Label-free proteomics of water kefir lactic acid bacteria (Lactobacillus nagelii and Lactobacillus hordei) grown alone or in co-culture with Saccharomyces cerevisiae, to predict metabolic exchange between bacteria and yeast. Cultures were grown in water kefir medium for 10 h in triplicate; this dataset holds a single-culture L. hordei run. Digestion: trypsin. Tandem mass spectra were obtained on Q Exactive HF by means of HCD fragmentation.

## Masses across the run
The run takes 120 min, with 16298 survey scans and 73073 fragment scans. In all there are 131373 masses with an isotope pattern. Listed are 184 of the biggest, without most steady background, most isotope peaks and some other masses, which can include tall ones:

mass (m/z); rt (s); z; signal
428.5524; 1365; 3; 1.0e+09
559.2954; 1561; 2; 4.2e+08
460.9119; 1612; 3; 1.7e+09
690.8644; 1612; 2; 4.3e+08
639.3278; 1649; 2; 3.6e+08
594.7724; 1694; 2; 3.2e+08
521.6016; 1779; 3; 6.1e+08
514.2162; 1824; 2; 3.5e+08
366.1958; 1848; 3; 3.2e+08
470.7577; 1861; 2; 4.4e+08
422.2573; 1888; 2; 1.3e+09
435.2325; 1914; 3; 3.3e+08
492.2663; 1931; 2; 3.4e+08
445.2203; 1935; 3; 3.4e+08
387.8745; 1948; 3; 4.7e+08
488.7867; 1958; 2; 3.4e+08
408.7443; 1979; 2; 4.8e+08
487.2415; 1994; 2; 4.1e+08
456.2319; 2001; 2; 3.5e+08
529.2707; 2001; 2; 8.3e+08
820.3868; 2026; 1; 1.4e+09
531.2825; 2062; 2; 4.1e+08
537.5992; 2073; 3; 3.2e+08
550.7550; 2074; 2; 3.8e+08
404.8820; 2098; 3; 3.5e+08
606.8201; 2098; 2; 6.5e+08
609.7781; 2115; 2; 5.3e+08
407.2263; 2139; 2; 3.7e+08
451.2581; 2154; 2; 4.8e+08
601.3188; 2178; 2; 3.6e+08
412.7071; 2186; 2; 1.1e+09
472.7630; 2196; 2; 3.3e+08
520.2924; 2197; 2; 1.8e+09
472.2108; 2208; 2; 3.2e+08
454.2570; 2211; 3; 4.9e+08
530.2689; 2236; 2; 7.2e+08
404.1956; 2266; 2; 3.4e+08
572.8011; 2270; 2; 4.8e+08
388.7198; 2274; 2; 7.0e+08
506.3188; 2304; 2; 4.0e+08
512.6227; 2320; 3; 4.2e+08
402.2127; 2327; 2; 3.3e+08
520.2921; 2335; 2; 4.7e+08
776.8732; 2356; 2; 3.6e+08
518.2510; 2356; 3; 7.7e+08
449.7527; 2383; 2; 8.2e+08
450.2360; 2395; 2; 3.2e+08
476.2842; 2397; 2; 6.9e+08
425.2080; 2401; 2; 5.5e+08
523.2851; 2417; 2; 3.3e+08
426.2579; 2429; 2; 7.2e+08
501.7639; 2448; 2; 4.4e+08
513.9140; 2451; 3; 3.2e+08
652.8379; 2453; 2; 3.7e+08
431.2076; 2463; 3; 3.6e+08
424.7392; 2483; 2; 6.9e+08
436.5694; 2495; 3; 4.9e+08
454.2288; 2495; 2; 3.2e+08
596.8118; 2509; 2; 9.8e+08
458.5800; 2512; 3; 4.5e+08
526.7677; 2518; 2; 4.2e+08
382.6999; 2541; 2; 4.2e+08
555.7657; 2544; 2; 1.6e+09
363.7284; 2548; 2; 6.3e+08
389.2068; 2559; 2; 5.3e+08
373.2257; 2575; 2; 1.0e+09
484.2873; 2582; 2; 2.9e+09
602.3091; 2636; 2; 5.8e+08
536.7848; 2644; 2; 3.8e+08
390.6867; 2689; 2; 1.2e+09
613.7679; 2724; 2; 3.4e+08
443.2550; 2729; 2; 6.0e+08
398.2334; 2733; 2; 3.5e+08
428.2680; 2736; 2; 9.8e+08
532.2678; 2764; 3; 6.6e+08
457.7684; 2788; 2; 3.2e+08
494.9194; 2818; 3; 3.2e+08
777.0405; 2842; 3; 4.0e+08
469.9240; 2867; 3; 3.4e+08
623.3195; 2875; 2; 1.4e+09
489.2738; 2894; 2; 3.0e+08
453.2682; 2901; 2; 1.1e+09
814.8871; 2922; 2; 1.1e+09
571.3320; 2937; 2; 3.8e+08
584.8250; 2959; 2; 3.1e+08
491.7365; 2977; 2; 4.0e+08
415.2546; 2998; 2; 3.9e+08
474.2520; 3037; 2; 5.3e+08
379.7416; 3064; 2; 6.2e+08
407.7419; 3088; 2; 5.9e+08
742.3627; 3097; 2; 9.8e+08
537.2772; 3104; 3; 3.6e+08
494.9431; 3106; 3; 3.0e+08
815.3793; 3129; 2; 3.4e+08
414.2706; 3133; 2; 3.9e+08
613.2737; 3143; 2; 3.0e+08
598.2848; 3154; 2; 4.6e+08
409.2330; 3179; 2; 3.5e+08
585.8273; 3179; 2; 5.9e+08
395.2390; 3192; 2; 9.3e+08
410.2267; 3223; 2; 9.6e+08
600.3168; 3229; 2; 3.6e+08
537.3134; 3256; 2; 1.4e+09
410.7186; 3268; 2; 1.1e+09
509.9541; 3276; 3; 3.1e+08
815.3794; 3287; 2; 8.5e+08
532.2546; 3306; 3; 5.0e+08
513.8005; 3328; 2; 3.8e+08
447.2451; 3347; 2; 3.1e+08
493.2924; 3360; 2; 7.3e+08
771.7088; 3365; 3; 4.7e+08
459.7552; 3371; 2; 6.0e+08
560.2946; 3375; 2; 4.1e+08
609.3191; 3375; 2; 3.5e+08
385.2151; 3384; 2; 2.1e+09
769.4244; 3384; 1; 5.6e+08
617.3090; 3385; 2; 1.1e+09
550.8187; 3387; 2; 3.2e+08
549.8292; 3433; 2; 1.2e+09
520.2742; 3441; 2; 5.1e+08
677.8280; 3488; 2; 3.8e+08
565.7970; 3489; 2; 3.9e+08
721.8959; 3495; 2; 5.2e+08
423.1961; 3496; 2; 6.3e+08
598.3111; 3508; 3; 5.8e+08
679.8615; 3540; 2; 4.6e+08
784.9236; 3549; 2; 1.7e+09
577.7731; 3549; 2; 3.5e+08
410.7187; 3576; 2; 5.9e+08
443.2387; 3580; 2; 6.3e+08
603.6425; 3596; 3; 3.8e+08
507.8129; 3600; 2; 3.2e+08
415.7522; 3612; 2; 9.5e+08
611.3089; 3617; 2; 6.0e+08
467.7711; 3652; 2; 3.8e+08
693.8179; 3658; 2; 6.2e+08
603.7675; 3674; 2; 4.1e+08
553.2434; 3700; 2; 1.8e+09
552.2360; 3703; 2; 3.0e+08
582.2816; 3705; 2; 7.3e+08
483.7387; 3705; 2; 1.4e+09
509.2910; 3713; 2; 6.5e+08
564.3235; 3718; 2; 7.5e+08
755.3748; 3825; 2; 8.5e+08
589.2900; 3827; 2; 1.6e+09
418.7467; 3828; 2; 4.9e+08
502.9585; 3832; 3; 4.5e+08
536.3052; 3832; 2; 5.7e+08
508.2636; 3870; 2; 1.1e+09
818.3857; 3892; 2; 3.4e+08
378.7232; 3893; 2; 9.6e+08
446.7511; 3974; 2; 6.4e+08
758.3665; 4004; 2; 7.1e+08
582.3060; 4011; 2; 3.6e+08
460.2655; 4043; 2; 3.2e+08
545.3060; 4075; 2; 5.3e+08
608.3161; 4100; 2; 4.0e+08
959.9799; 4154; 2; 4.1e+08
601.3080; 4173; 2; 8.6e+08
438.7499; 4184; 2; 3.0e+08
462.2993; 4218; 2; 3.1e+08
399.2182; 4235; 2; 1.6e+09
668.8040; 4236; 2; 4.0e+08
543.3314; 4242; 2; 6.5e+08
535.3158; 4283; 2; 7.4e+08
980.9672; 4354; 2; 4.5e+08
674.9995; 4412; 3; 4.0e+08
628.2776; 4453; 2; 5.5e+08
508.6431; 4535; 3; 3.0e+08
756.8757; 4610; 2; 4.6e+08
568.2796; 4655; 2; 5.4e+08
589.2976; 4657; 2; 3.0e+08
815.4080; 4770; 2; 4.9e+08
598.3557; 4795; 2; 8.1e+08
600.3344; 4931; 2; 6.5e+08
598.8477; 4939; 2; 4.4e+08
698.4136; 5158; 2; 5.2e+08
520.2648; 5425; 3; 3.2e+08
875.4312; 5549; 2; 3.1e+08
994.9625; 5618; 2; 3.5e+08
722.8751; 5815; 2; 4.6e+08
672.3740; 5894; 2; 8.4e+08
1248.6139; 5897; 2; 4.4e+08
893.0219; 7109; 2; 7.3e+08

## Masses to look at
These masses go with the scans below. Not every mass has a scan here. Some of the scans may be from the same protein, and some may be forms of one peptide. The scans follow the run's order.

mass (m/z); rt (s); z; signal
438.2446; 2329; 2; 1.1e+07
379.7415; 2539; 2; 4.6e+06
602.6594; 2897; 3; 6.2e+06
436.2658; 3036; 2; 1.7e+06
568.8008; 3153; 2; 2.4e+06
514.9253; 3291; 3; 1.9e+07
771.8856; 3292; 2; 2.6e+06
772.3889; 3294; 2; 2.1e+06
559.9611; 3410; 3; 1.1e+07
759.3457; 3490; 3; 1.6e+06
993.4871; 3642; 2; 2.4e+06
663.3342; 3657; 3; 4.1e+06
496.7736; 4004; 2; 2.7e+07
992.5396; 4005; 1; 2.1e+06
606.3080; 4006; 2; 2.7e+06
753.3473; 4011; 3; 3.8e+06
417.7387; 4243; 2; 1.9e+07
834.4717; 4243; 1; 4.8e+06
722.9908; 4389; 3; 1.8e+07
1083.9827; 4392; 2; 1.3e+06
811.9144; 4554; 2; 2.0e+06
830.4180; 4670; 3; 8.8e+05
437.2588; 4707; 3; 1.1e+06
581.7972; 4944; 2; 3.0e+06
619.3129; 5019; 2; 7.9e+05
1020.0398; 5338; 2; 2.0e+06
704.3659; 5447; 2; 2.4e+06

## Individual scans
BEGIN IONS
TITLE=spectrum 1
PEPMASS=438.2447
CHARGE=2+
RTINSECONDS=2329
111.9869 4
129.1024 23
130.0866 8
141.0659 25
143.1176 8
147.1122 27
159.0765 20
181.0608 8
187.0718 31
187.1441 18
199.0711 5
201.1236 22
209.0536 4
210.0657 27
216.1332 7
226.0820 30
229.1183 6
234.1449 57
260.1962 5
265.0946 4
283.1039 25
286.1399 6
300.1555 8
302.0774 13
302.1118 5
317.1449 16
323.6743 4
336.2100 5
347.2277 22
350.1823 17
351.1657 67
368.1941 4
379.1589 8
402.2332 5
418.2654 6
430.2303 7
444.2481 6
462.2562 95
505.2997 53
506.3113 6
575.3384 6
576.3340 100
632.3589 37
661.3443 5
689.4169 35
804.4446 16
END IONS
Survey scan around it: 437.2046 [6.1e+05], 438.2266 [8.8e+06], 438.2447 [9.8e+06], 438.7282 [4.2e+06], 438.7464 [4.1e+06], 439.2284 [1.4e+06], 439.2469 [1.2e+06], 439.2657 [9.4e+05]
Peak identities:
y1: 147.1122
y2: 234.1449
y5: 576.3340
y6: 689.4169
b2: 187.0718
b3: 300.1555
y1-18: 129.1024
y1-17: 130.0866
y2-18: 216.1332
y6-18^2: 336.2100
a2: 159.0765
int. GID: 286.1399
int. DKVS: 430.2303
Putative IDs: {"EGIDKVSK": "40%"}

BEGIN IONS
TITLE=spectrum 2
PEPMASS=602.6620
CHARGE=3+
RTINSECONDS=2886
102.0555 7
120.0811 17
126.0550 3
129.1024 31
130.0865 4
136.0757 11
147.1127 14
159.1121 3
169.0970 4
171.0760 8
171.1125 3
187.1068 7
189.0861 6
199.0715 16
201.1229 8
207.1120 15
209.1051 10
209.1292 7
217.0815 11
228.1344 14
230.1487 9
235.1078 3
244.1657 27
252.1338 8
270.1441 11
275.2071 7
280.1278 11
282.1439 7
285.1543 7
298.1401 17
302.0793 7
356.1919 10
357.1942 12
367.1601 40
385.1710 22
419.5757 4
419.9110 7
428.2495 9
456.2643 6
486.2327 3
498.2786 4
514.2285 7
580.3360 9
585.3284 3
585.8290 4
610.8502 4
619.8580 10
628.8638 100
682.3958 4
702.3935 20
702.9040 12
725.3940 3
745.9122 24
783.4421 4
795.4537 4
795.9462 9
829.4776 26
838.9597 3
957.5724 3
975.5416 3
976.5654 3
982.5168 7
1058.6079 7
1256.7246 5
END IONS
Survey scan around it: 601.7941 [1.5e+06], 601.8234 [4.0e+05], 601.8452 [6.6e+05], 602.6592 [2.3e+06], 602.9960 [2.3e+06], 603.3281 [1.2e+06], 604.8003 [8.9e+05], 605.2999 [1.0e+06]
Peak identities:
y1: 147.1127
y2: 275.2071
y7: 829.4776
y8: 957.5724
y10^2: 580.3360
y11: 1256.7246
y11^2: 628.8638
y12^2: 702.3935
y13^2: 745.9122
y14^2: 795.4537
y15^2: 838.9597
b2: 217.0815
y1-18: 129.1024
y1-17: 130.0865
y11-18^2: 619.8580
b2-18: 199.0715
b3-18: 298.1401
b4-18: 385.1710
a1: 102.0555
a2: 189.0861
int. SV-28: 159.1121
int. SV-18: 169.0970
int. SV: 187.1068
int. SF-28: 207.1120
int. TK: 230.1487
int. SF: 235.1078
int. PTTK: 428.2495
imm F: 120.0811
Putative IDs: {"ESVSFPTTKPNETLKK": "99%"}

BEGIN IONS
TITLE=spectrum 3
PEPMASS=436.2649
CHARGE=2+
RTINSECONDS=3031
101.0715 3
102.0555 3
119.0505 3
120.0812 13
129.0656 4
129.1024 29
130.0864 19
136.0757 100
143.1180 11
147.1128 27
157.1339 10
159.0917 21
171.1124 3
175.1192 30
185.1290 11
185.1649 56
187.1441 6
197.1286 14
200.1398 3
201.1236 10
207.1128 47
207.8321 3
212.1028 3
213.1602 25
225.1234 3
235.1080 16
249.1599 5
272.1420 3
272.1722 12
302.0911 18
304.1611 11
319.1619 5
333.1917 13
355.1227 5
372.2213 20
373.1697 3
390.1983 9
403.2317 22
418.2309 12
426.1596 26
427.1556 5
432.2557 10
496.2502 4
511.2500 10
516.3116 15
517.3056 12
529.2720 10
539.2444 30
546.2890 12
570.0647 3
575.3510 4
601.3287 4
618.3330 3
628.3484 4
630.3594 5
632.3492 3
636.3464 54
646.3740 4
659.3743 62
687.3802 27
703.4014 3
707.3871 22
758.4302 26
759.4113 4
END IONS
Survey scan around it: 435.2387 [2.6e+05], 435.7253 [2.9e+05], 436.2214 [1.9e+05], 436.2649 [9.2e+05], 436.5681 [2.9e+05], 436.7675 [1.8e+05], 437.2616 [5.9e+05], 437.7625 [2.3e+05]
Peak identities:
y1: 147.1128
y3: 390.1983
y5: 546.2890
y6: 659.3743
b2: 213.1602
y1-18: 129.1024
y1-17: 130.0864
y3-17: 373.1697
a2: 185.1649
imm E: 102.0555
Putative IDs: {"IVLGVNEK": "90%"}

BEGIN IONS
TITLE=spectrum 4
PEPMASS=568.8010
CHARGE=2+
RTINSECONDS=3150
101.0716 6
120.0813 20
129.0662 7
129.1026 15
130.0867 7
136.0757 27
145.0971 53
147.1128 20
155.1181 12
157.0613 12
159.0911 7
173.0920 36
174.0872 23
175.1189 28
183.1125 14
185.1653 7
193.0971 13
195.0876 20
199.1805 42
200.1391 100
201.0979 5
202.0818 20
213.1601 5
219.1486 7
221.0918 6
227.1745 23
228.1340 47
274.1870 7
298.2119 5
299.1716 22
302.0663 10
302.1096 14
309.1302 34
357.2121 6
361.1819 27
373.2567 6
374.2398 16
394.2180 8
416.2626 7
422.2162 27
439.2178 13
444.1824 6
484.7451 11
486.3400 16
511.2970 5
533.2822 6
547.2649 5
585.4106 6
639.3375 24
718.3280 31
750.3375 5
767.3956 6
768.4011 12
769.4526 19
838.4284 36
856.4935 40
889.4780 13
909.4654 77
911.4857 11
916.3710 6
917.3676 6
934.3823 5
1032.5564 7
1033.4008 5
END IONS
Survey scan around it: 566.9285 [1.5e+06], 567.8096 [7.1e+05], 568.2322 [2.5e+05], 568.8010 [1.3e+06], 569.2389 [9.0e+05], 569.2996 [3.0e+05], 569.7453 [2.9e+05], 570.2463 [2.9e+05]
Peak identities:
y1: 147.1128
y3: 439.2178
y5: 639.3375
y6: 767.3956
y7: 838.4284
y8: 909.4654
b2: 228.1340
b3: 299.1716
y1-18: 129.1026
y1-17: 130.0867
a2: 200.1391
imm Q: 101.0716
imm Y: 136.0757
Putative IDs: {"NLAAQSLYEK": "99%"}

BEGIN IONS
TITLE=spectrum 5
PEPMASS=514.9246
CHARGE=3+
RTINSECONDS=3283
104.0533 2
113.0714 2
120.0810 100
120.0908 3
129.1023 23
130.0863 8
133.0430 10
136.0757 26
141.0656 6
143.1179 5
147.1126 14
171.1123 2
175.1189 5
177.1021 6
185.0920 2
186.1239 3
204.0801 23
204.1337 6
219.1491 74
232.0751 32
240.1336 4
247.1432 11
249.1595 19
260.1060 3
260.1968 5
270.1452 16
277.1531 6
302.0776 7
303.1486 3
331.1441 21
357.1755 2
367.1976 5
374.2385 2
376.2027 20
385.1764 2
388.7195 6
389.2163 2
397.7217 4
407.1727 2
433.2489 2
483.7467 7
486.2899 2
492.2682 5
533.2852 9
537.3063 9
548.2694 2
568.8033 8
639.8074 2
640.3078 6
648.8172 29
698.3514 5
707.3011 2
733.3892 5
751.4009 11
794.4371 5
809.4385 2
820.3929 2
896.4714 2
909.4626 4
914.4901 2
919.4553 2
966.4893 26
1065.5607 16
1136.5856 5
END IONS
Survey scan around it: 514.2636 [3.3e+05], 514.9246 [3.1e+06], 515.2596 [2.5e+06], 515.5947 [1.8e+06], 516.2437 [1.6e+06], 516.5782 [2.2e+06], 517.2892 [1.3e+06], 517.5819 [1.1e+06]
Peak identities:
y1: 147.1126
y2: 260.1968
y3: 374.2385
y4: 537.3063
y6: 794.4371
y6^2: 397.7217
y7: 909.4626
y8: 966.4893
y8^2: 483.7467
y9: 1065.5607
y9^2: 533.2852
y10: 1136.5856
y10^2: 568.8033
y11^2: 648.8172
y12^2: 698.3514
b2: 247.1432
b3: 407.1727
y1-18: 129.1023
y1-17: 130.0863
y6-18^2: 388.7195
y6-17^2: 389.2163
y11-18^2: 639.8074
y11-17^2: 640.3078
a2: 219.1491
int. AV-28: 143.1179
int. AV: 171.1123
int. C(+57.02)A-28: 204.0801
int. C(+57.02)A: 232.0751
int. VC(+57.02): 260.1060
int. VC(+57.02)A: 331.1441
imm F: 120.0810
imm C(cam): 133.0430
imm Y: 136.0757
Putative IDs: {"FVC(+57.02)AVGDEKYNIK": "99%"}

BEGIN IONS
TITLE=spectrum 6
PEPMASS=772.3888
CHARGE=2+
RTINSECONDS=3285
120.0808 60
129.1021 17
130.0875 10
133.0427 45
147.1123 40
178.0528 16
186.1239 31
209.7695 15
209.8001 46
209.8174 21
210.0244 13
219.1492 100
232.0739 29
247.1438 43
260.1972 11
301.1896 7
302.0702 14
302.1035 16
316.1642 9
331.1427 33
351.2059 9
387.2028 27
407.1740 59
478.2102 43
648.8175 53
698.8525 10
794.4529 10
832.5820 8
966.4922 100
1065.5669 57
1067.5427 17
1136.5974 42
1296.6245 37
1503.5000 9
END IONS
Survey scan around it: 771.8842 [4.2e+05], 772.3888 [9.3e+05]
Peak identities:
y1: 147.1123
y2: 260.1972
y6: 794.4529
y8: 966.4922
y9: 1065.5669
y10: 1136.5974
y11: 1296.6245
y11^2: 648.8175
b2: 247.1438
b3: 407.1740
b4: 478.2102
y1-18: 129.1021
y1-17: 130.0875
a2: 219.1492
int. C(+57.02)A: 232.0739
int. VC(+57.02)A: 331.1427
imm F: 120.0808
imm C(cam): 133.0427
Putative IDs: {"FVC(+57.02)AVGDEKYNIK at M+1": "99%"}

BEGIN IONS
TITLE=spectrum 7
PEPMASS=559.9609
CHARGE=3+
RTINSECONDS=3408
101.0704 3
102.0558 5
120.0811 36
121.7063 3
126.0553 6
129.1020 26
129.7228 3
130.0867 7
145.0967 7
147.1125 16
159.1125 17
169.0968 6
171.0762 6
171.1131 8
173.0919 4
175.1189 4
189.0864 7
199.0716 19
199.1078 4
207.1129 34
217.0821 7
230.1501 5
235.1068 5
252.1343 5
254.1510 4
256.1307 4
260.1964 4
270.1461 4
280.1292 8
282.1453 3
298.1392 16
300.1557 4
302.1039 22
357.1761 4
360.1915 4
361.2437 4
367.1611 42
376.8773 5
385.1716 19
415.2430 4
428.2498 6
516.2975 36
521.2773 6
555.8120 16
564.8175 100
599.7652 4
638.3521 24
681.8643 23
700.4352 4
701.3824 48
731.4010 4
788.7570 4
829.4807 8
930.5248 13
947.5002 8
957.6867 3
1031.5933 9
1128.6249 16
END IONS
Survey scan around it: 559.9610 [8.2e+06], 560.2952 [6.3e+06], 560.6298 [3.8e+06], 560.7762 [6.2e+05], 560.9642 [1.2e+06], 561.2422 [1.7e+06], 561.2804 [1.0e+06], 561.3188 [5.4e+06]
Against scan 2, the neutral mass is about 128.10 Da lighter. Recurring here: scan 2's b2 and y1. Shifted by that mass, divided by the ion's charge: that scan's y7 to 701.3824 (y6 here), y8 to 829.4807 (y7 here), y11 to 1128.6249 (y10 here), y11^2 to 564.8175 (y10^2 here), y12^2 to 638.3521 (y11^2 here).
Peak identities:
y1: 147.1125
y2: 260.1964
y3: 361.2437
y6: 701.3824
y7: 829.4807
y7^2: 415.2430
y8: 930.5248
y10: 1128.6249
y10^2: 564.8175
y11^2: 638.3521
y12^2: 681.8643
y13^2: 731.4010
b2: 217.0821
y1-18: 129.1020
y1-17: 130.0867
y10-18^2: 555.8120
b2-18: 199.0716
b3-18: 298.1392
b4-18: 385.1716
a1: 102.0558
a2: 189.0864
int. PT-28: 171.1131
int. PT: 199.1078
int. SF-28: 207.1129
int. TK: 230.1501
int. SF: 235.1068
int. PTT-18: 282.1453
int. PTT: 300.1557
int. PTTK: 428.2498
imm F: 120.0811
Putative IDs: {"ESVSFPTTKPNETLK": "99%"}

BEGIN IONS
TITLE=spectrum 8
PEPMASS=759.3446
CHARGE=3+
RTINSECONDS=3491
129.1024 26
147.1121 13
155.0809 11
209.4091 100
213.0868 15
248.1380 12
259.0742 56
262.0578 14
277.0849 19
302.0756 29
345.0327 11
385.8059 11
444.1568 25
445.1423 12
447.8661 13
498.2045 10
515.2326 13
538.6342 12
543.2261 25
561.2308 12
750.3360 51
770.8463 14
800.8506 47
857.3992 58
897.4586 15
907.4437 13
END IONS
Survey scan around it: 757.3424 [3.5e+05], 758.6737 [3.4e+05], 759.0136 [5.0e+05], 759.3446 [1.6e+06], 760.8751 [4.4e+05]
Peak identities:
y1: 147.1121
y14^2: 750.3360
y15^2: 800.8506
y16^2: 857.3992
b2: 277.0849
b5: 561.2308
y1-18: 129.1024
b2-64: 213.0868
b2-18: 259.0742
b4-18: 444.1568
b4-17: 445.1423
b5-18: 543.2261
Putative IDs: {"EM(+15.99)ANVITDDNDHDGVATAIEK at M+2": "90%"}

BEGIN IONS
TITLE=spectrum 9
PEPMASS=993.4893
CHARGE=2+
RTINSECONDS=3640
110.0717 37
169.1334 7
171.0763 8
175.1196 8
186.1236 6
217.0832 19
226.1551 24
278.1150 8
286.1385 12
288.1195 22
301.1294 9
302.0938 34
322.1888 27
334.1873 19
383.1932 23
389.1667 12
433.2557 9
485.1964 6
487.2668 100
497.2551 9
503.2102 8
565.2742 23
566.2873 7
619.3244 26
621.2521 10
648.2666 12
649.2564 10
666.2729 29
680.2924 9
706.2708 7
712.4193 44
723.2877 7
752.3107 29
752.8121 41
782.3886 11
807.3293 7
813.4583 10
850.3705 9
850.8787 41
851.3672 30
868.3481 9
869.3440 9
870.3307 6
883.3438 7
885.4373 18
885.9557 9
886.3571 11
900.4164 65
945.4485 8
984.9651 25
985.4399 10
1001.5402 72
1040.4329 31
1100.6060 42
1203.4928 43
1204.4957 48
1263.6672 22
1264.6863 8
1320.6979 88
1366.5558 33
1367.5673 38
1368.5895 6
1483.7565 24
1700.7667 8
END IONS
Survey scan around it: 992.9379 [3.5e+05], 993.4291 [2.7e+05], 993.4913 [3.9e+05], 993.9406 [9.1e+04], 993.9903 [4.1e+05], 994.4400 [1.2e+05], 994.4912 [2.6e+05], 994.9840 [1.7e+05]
Peak identities:
y4: 487.2668
y6: 712.4193
y7: 813.4583
y9: 1001.5402
y10: 1100.6060
y11: 1263.6672
y12: 1320.6979
y13: 1483.7565
y16^2: 885.4373
b2: 217.0832
b3: 288.1195
b4: 389.1667
b5: 503.2102
b6: 666.2729
b7: 723.2877
b8: 886.3571
b9: 985.4399
b5-18: 485.1964
b6-18: 648.2666
b6-17: 649.2564
b7-17: 706.2708
b8-18: 868.3481
b8-17: 869.3440
prec-17^2: 984.9651
int. PK: 226.1551
int. NY: 278.1150
int. STP: 286.1385
Putative IDs: {"TDATNYGYVTSTPKPGWK": "90%"}

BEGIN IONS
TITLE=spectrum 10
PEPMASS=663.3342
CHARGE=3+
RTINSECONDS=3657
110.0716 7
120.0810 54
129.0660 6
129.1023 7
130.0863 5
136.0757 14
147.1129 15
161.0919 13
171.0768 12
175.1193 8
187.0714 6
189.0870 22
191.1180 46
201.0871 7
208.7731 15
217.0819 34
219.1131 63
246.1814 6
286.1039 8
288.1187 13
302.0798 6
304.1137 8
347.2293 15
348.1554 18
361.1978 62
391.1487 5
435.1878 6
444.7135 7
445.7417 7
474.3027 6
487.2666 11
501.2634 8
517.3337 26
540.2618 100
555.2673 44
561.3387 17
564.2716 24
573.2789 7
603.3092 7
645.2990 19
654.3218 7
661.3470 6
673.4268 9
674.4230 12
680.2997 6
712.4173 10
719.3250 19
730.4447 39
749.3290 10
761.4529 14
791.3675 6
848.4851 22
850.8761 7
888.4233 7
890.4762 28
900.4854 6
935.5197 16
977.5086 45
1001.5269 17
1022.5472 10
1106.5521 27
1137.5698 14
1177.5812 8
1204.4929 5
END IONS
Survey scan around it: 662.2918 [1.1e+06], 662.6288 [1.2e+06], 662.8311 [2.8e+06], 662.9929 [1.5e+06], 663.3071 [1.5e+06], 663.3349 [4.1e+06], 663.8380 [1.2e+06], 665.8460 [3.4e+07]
Peak identities:
y1: 147.1129
y4: 487.2666
y6: 712.4173
y8: 900.4854
b2: 217.0819
b3: 288.1187
y1-18: 129.1023
y1-17: 130.0863
a2: 189.0870
imm Y: 136.0757
Putative IDs: {"TDATNYGYVTSTPKPGWK at M+2": "75%"}

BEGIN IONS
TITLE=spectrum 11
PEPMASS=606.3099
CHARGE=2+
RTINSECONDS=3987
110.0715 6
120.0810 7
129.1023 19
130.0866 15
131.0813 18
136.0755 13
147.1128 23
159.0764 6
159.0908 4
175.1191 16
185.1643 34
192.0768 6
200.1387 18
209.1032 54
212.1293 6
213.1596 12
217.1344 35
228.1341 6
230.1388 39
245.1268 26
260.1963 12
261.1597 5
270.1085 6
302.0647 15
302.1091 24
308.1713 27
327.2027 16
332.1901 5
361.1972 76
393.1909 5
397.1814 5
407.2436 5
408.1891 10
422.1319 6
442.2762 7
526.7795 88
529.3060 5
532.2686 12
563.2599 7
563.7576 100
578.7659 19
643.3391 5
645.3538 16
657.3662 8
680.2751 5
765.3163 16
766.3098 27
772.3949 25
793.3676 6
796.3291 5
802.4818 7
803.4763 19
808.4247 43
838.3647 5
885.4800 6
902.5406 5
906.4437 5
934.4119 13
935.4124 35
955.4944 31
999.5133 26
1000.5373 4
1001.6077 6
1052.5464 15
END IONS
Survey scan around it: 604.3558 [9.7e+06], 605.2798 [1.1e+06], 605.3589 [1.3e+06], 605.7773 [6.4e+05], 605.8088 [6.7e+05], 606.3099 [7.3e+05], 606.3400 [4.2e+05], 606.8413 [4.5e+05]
Peak identities:
y1: 147.1128
y3: 332.1901
y5: 532.2686
y6: 645.3538
y7: 808.4247
y8: 955.4944
y9: 1052.5464
y9^2: 526.7795
b2: 159.0764
y1-18: 129.1023
y1-17: 130.0866
y2-18: 200.1387
a2: 131.0813
a3: 228.1341
int. PFY: 408.1891
imm F: 120.0810
imm Y: 136.0755
Putative IDs: {"SAPFYLEANAK at M+1": "99%"}

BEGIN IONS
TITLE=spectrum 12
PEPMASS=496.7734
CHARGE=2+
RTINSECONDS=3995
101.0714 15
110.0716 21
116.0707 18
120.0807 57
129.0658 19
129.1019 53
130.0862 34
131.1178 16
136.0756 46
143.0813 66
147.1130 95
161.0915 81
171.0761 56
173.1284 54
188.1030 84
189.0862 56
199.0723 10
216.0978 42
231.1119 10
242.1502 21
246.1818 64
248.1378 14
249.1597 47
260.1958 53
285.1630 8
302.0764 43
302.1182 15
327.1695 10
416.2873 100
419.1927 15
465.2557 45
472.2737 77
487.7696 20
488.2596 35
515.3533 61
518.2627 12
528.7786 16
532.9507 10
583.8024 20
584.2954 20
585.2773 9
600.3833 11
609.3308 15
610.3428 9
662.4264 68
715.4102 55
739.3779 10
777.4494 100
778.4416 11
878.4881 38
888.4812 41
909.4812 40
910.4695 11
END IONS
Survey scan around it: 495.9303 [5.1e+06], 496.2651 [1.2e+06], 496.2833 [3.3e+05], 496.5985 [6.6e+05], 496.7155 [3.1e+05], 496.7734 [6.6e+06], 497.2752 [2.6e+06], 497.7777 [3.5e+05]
Peak identities:
y1: 147.1130
y2: 260.1958
y4: 416.2873
y5: 515.3533
y6: 662.4264
y7: 777.4494
y8: 878.4881
b2: 216.0978
y1-18: 129.1019
y1-17: 130.0862
b2-17: 199.0723
a2: 188.1030
prec-18^2: 487.7696
prec-17^2: 488.2596
int. DFVG: 419.1927
imm F: 120.0807
Putative IDs: {"NTDFVGVIK": "99%"}

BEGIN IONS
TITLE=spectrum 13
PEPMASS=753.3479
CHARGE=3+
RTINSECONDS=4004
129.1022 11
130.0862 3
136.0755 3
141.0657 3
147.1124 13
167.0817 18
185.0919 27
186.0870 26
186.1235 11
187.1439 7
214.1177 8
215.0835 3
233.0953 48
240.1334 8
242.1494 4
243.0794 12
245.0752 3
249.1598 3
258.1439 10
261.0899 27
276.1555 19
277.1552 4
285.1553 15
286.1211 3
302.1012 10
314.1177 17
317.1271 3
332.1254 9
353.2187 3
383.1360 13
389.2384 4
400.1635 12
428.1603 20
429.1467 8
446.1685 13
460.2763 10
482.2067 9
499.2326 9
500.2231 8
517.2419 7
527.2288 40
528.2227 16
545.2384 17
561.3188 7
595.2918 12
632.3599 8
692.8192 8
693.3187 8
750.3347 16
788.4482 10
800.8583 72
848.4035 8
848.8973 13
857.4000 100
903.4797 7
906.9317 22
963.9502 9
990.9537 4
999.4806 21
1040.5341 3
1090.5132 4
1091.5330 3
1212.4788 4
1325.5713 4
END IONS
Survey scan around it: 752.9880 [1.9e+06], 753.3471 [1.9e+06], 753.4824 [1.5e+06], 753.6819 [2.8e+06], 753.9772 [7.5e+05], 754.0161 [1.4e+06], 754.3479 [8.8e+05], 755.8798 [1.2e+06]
Peak identities:
y1: 147.1124
y2: 276.1555
y3: 389.2384
y4: 460.2763
y5: 561.3188
y6: 632.3599
y8: 788.4482
y9: 903.4797
y10: 1040.5341
y13^2: 692.8192
y14^2: 750.3347
y15^2: 800.8583
y16^2: 857.4000
y17^2: 906.9317
y18^2: 963.9502
y19^2: 999.4806
b2: 261.0899
b3: 332.1254
b4: 446.1685
b5: 545.2384
y1-18: 129.1022
y1-17: 130.0862
y2-18: 258.1439
y19-17^2: 990.9537
b2-18: 243.0794
b3-18: 314.1177
b4-18: 428.1603
b4-17: 429.1467
b5-18: 527.2288
a2: 233.0953
a5: 517.2419
int. AN: 186.0870
int. NV-28: 186.1235
int. NV: 214.1177
int. ANV: 285.1553
int. MAN: 317.1271
y13^2 isotope: 693.3187
Putative IDs: {"EMANVITDDNDHDGVATAIEK": "99%"}

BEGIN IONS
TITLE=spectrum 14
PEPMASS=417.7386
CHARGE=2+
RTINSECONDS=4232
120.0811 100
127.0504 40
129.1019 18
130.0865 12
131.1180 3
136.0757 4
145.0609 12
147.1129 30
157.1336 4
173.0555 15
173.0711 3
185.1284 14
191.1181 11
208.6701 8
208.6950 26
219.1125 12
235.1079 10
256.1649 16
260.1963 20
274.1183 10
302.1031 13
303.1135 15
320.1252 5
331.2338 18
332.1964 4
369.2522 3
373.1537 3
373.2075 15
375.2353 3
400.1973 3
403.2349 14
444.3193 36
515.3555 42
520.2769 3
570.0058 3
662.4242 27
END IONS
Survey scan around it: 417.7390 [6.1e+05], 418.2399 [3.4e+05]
Peak identities:
y1: 147.1129
y2: 260.1963
y3: 331.2338
y4: 444.3193
y5: 515.3555
y6: 662.4242
b2: 173.0555
b3: 320.1252
y1-18: 129.1019
y1-17: 130.0865
b4-18: 373.1537
a2: 145.0609
int. AL-28: 157.1336
int. AL: 185.1284
int. FA-28: 191.1181
int. FA: 219.1125
int. ALA: 256.1649
int. FAL: 332.1964
int. ALAI: 369.2522
int. FALA: 403.2349
imm F: 120.0811
Putative IDs: {"GDFALAIK": "99%"}

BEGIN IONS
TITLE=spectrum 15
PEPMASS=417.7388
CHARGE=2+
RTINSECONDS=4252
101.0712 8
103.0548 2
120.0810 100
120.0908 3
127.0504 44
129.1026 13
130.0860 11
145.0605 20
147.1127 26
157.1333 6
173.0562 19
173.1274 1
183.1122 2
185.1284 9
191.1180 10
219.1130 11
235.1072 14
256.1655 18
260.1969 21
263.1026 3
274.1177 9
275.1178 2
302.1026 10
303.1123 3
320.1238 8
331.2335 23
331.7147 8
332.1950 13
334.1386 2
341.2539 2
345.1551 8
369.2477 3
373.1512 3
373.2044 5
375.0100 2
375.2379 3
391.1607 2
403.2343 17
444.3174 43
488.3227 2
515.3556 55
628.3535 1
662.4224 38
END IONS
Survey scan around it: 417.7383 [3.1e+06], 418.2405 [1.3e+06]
Same precursor as scan 14 and at about the same time. The peaks in common include that scan's b2, b3, y1, y2, y3, y4, y5 and y6.
Peak identities:
y1: 147.1127
y2: 260.1969
y3: 331.2335
y4: 444.3174
y5: 515.3556
y6: 662.4224
y6^2: 331.7147
b2: 173.0562
b3: 320.1238
b4: 391.1607
y1-18: 129.1026
y1-17: 130.0860
b4-18: 373.1512
a2: 145.0605
int. AL-28: 157.1333
int. AL: 185.1284
int. FA-28: 191.1180
int. FA: 219.1130
int. DF-28: 235.1072
int. ALA: 256.1655
int. DF: 263.1026
int. FAL: 332.1950
int. DFA: 334.1386
int. ALAI: 369.2477
int. FALA: 403.2343
imm F: 120.0810
Putative IDs: {"GDFALAIK": "99%"}

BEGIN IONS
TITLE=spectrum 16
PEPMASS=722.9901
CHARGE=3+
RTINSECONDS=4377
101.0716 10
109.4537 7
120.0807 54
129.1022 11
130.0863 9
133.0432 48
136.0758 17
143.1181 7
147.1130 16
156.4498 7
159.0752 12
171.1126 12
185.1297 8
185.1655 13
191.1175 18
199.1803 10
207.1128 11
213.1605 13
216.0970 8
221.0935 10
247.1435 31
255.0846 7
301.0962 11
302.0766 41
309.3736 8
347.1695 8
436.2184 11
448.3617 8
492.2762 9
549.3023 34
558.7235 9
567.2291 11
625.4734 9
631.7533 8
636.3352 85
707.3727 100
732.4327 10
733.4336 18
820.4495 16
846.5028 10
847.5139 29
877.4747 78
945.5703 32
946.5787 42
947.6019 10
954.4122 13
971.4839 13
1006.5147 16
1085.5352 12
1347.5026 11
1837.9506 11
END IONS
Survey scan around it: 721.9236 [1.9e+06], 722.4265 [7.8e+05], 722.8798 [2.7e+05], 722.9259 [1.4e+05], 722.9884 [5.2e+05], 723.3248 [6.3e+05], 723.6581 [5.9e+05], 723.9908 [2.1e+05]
Peak identities:
y1: 147.1130
y4: 492.2762
y5: 549.3023
y6: 636.3352
y7: 707.3727
y8: 820.4495
y9: 877.4747
y10: 1006.5147
b2: 159.0752
b12: 1347.5026
y1-18: 129.1022
y1-17: 130.0863
b3-18: 301.0962
int. GL-28: 143.1181
int. GL: 171.1126
int. LA: 185.1297
int. ASG: 216.0970
imm F: 120.0807
imm C(cam): 133.0432
imm Y: 136.0758
Putative IDs: {"GTC(+57.02)PYHGDC(+57.02)LEGLASGPTFK": "90%"}

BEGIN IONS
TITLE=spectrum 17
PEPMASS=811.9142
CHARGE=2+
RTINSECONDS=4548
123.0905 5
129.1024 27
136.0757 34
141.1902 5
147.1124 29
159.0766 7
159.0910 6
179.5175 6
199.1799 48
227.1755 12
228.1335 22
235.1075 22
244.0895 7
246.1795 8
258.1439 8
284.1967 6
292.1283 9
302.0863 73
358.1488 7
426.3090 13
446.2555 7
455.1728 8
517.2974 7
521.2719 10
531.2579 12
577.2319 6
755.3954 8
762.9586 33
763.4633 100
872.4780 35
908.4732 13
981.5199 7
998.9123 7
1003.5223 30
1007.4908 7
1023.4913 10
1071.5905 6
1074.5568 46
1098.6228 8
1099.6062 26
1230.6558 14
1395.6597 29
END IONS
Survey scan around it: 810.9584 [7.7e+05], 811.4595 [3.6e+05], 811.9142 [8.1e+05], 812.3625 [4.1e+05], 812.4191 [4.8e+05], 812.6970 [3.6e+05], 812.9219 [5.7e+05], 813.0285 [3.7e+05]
Peak identities:
y1: 147.1124
y4: 517.2974
y8: 872.4780
y9: 1003.5223
y10: 1074.5568
y12: 1230.6558
b2: 235.1075
b3: 292.1283
y1-18: 129.1024
b6-18: 531.2579
int. GVA: 228.1335
int. TGV: 258.1439
imm Y: 136.0757
Putative IDs: {"YAGTGVAMGNAIEQIK": "99%"}

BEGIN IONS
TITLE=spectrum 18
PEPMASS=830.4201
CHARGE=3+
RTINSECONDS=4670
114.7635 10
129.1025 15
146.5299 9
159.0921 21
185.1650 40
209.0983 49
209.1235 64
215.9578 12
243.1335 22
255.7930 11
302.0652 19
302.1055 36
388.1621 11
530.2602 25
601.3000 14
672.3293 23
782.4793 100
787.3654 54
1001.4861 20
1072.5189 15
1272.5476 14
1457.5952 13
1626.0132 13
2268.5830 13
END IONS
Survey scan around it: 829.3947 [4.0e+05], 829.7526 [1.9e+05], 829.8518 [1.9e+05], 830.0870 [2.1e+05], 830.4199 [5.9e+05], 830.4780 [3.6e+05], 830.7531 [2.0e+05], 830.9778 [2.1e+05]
Peak identities: no ion series assigned
Putative IDs: unknown

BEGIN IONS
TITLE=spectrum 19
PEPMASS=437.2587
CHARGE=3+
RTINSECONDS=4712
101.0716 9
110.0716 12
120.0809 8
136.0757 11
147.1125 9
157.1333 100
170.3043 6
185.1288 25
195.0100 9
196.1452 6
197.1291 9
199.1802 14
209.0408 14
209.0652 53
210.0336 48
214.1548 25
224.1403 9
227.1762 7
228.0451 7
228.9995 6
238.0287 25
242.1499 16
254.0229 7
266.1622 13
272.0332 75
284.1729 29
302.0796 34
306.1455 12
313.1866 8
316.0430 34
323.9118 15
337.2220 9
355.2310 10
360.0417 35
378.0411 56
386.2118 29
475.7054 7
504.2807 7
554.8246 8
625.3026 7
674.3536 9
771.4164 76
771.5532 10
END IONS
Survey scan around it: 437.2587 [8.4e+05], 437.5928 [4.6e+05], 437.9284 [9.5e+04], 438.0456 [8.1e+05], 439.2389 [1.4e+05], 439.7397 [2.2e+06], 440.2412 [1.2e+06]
Peak identities:
y1: 147.1125
y2: 284.1729
y5: 674.3536
y6: 771.4164
y6^2: 386.2118
b2: 185.1288
b3: 313.1866
y2-18: 266.1622
a2: 157.1333
imm Q: 101.0716
imm H: 110.0716
imm Y: 136.0757
Putative IDs: {"ALQLLPNYIHK": "99%"}

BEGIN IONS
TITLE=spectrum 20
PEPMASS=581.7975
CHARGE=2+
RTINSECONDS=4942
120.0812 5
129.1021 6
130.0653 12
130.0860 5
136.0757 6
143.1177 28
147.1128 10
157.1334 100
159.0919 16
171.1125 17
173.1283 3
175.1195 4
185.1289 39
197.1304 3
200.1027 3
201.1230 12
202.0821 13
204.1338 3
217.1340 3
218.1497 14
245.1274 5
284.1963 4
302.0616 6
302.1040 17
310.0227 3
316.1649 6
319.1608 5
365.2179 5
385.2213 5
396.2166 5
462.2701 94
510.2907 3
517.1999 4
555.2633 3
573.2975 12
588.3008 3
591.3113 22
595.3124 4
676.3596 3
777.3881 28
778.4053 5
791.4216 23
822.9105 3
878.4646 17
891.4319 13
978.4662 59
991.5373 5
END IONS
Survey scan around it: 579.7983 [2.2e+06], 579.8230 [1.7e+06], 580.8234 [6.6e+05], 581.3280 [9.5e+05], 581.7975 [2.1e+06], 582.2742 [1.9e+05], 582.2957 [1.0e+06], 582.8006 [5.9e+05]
Peak identities:
y1: 147.1128
y2: 218.1497
y3: 365.2179
y4: 462.2701
y5: 591.3113
y6: 777.3881
y7: 891.4319
y8: 978.4662
b2: 185.1289
y1-18: 129.1021
y1-17: 130.0860
y2-17: 201.1230
y5-18: 573.2975
a2: 157.1334
int. SN: 202.0821
int. PF-28: 217.1340
int. PF: 245.1274
int. PFA: 316.1649
int. SNWE: 517.1999
imm F: 120.0812
imm W: 159.0919
Putative IDs: {"ALSNWEPFAK": "99%"}

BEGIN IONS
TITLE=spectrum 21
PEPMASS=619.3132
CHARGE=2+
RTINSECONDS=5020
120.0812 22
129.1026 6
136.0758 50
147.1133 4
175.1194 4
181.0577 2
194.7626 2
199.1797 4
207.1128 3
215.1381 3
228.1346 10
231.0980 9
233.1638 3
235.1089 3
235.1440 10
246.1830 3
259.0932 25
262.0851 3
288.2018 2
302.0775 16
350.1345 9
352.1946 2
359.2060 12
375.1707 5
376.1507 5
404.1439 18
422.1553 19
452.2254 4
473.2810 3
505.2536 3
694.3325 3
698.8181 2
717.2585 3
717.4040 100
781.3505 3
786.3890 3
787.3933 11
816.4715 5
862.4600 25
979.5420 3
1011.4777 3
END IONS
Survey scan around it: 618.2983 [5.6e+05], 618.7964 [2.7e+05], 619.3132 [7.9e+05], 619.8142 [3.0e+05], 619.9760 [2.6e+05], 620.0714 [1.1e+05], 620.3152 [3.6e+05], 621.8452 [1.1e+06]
Peak identities: no ion series assigned
Putative IDs: none found

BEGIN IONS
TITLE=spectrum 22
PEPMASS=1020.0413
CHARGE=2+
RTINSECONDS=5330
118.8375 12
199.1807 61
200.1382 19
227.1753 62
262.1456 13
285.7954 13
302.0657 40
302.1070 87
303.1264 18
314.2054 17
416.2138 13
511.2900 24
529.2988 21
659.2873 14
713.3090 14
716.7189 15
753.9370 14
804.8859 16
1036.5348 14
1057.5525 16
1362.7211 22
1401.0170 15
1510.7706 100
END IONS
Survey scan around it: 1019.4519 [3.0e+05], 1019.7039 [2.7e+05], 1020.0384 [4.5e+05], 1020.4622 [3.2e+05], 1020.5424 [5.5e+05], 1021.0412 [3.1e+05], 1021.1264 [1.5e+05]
Peak identities:
y8: 1036.5348
y12: 1510.7706
b2: 227.1753
b3: 314.2054
b5: 529.2988
b5-18: 511.2900
a2: 199.1807
int. ISSQ: 416.2138
Putative IDs: {"IISSQPITYQNYLELEK": "85%"}

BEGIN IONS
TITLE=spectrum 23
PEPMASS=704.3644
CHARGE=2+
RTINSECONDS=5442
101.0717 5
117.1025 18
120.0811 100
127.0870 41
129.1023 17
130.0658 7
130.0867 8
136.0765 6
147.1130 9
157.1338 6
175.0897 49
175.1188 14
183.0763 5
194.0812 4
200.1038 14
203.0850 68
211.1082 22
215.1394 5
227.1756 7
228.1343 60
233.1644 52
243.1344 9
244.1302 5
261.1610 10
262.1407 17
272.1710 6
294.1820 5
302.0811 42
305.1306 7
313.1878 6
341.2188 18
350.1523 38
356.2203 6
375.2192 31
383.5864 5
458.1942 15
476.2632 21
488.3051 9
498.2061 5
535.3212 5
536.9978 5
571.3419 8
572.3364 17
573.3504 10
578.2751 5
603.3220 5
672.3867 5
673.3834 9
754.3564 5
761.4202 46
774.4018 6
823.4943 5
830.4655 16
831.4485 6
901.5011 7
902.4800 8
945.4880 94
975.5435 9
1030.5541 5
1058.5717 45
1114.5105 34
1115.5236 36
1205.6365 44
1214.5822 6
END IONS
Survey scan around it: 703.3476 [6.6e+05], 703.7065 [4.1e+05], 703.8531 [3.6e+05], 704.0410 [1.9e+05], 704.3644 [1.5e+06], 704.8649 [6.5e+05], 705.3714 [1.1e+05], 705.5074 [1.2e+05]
Peak identities:
y1: 147.1130
y2: 262.1407
y3: 375.2192
y4: 488.3051
y7: 830.4655
y8: 945.4880
y9: 1058.5717
y10: 1205.6365
y10^2: 603.3220
b2: 203.0850
b3: 350.1523
b5: 578.2751
y1-18: 129.1023
y1-17: 130.0867
y2-18: 244.1302
a2: 175.0897
int. IL: 227.1756
int. QV: 228.1343
int. FI-28: 233.1644
int. FI: 261.1610
int. QVI: 341.2188
imm Q: 101.0717
imm F: 120.0811
Putative IDs: {"AMFIDDQVILDK": "99%"}

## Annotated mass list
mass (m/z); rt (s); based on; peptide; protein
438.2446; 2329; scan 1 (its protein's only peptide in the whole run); EGIDKVSK (only a guess); Biotin-independent malonate decarboxylase subunit beta (A0A3Q8C949), if the peptide is right (rests on one peptide)
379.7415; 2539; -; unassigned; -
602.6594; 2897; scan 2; ESVSFPTTKPNETLKK; Fructokinase (A0A3S6QMN7)
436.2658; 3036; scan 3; IVLGVNEK; N-acetyltransferase domain-containing protein (A0A3Q8CYI8)
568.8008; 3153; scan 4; NLAAQSLYEK; N-acetyltransferase domain-containing protein (A0A3Q8CYI8)
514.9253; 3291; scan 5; FVC(+57.02)AVGDEKYNIK; Fructokinase (A0A3S6QMN7)
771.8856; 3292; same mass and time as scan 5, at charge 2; FVC(+57.02)AVGDEKYNIK; Fructokinase (A0A3S6QMN7)
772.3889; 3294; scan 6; FVC(+57.02)AVGDEKYNIK at M+1; Fructokinase (A0A3S6QMN7)
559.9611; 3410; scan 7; ESVSFPTTKPNETLK; Fructokinase (A0A3S6QMN7)
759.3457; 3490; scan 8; EM(+15.99)ANVITDDNDHDGVATAIEK at M+2; Hydrolase (A0A3S6QRL5)
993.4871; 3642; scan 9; TDATNYGYVTSTPKPGWK; Fructokinase (A0A3S6QMN7)
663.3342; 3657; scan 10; TDATNYGYVTSTPKPGWK at M+2 (uncertain); Fructokinase (A0A3S6QMN7), if the peptide is right
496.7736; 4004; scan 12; NTDFVGVIK; Fructokinase (A0A3S6QMN7)
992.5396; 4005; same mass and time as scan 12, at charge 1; NTDFVGVIK; Fructokinase (A0A3S6QMN7)
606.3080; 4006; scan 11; SAPFYLEANAK at M+1; Hydrolase (A0A3S6QRL5)
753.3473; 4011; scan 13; EMANVITDDNDHDGVATAIEK; Hydrolase (A0A3S6QRL5)
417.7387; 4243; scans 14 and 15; GDFALAIK; Fructokinase (A0A3S6QMN7)
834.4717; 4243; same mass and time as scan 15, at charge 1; GDFALAIK; Fructokinase (A0A3S6QMN7)
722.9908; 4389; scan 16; GTC(+57.02)PYHGDC(+57.02)LEGLASGPTFK; Fructokinase (A0A3S6QMN7)
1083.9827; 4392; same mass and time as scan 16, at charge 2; GTC(+57.02)PYHGDC(+57.02)LEGLASGPTFK; Fructokinase (A0A3S6QMN7)
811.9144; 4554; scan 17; YAGTGVAMGNAIEQIK; Hydrolase (A0A3S6QRL5)
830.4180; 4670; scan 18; unassigned; -
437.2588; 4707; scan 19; ALQLLPNYIHK; N-acetyltransferase domain-containing protein (A0A3Q8CYI8)
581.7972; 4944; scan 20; ALSNWEPFAK; Hydrolase (A0A3S6QRL5)
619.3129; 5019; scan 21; unassigned; -
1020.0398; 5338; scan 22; IISSQPITYQNYLELEK; Hydrolase (A0A3S6QRL5)
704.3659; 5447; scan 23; AMFIDDQVILDK; Hydrolase (A0A3S6QRL5)

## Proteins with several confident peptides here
- Scans 2, 5, 6, 7, 9, 12, 14, 15 and 16: 7 peptides of Fructokinase (BSQ49_00760, A0A3S6QMN7, Liquorilactobacillus hordei). These scans cover residues 13-41, 67-93, 171-190 and 280-287 of its 290 residues. Scan 10 may belong here too.
- Scans 3, 4 and 19: 3 peptides of N-acetyltransferase domain-containing protein (BSQ49_05670, A0A3Q8CYI8, Liquorilactobacillus hordei). These scans cover residues 95-105 and 113-130 of its 154 residues.
- Scans 8, 11, 13, 17, 20, 22 and 23: 6 peptides of Hydrolase (BSQ49_00750, A0A3S6QRL5, Liquorilactobacillus hordei). These scans cover residues 90-106, 161-182, 192-202 and 239-275 of its 278 residues.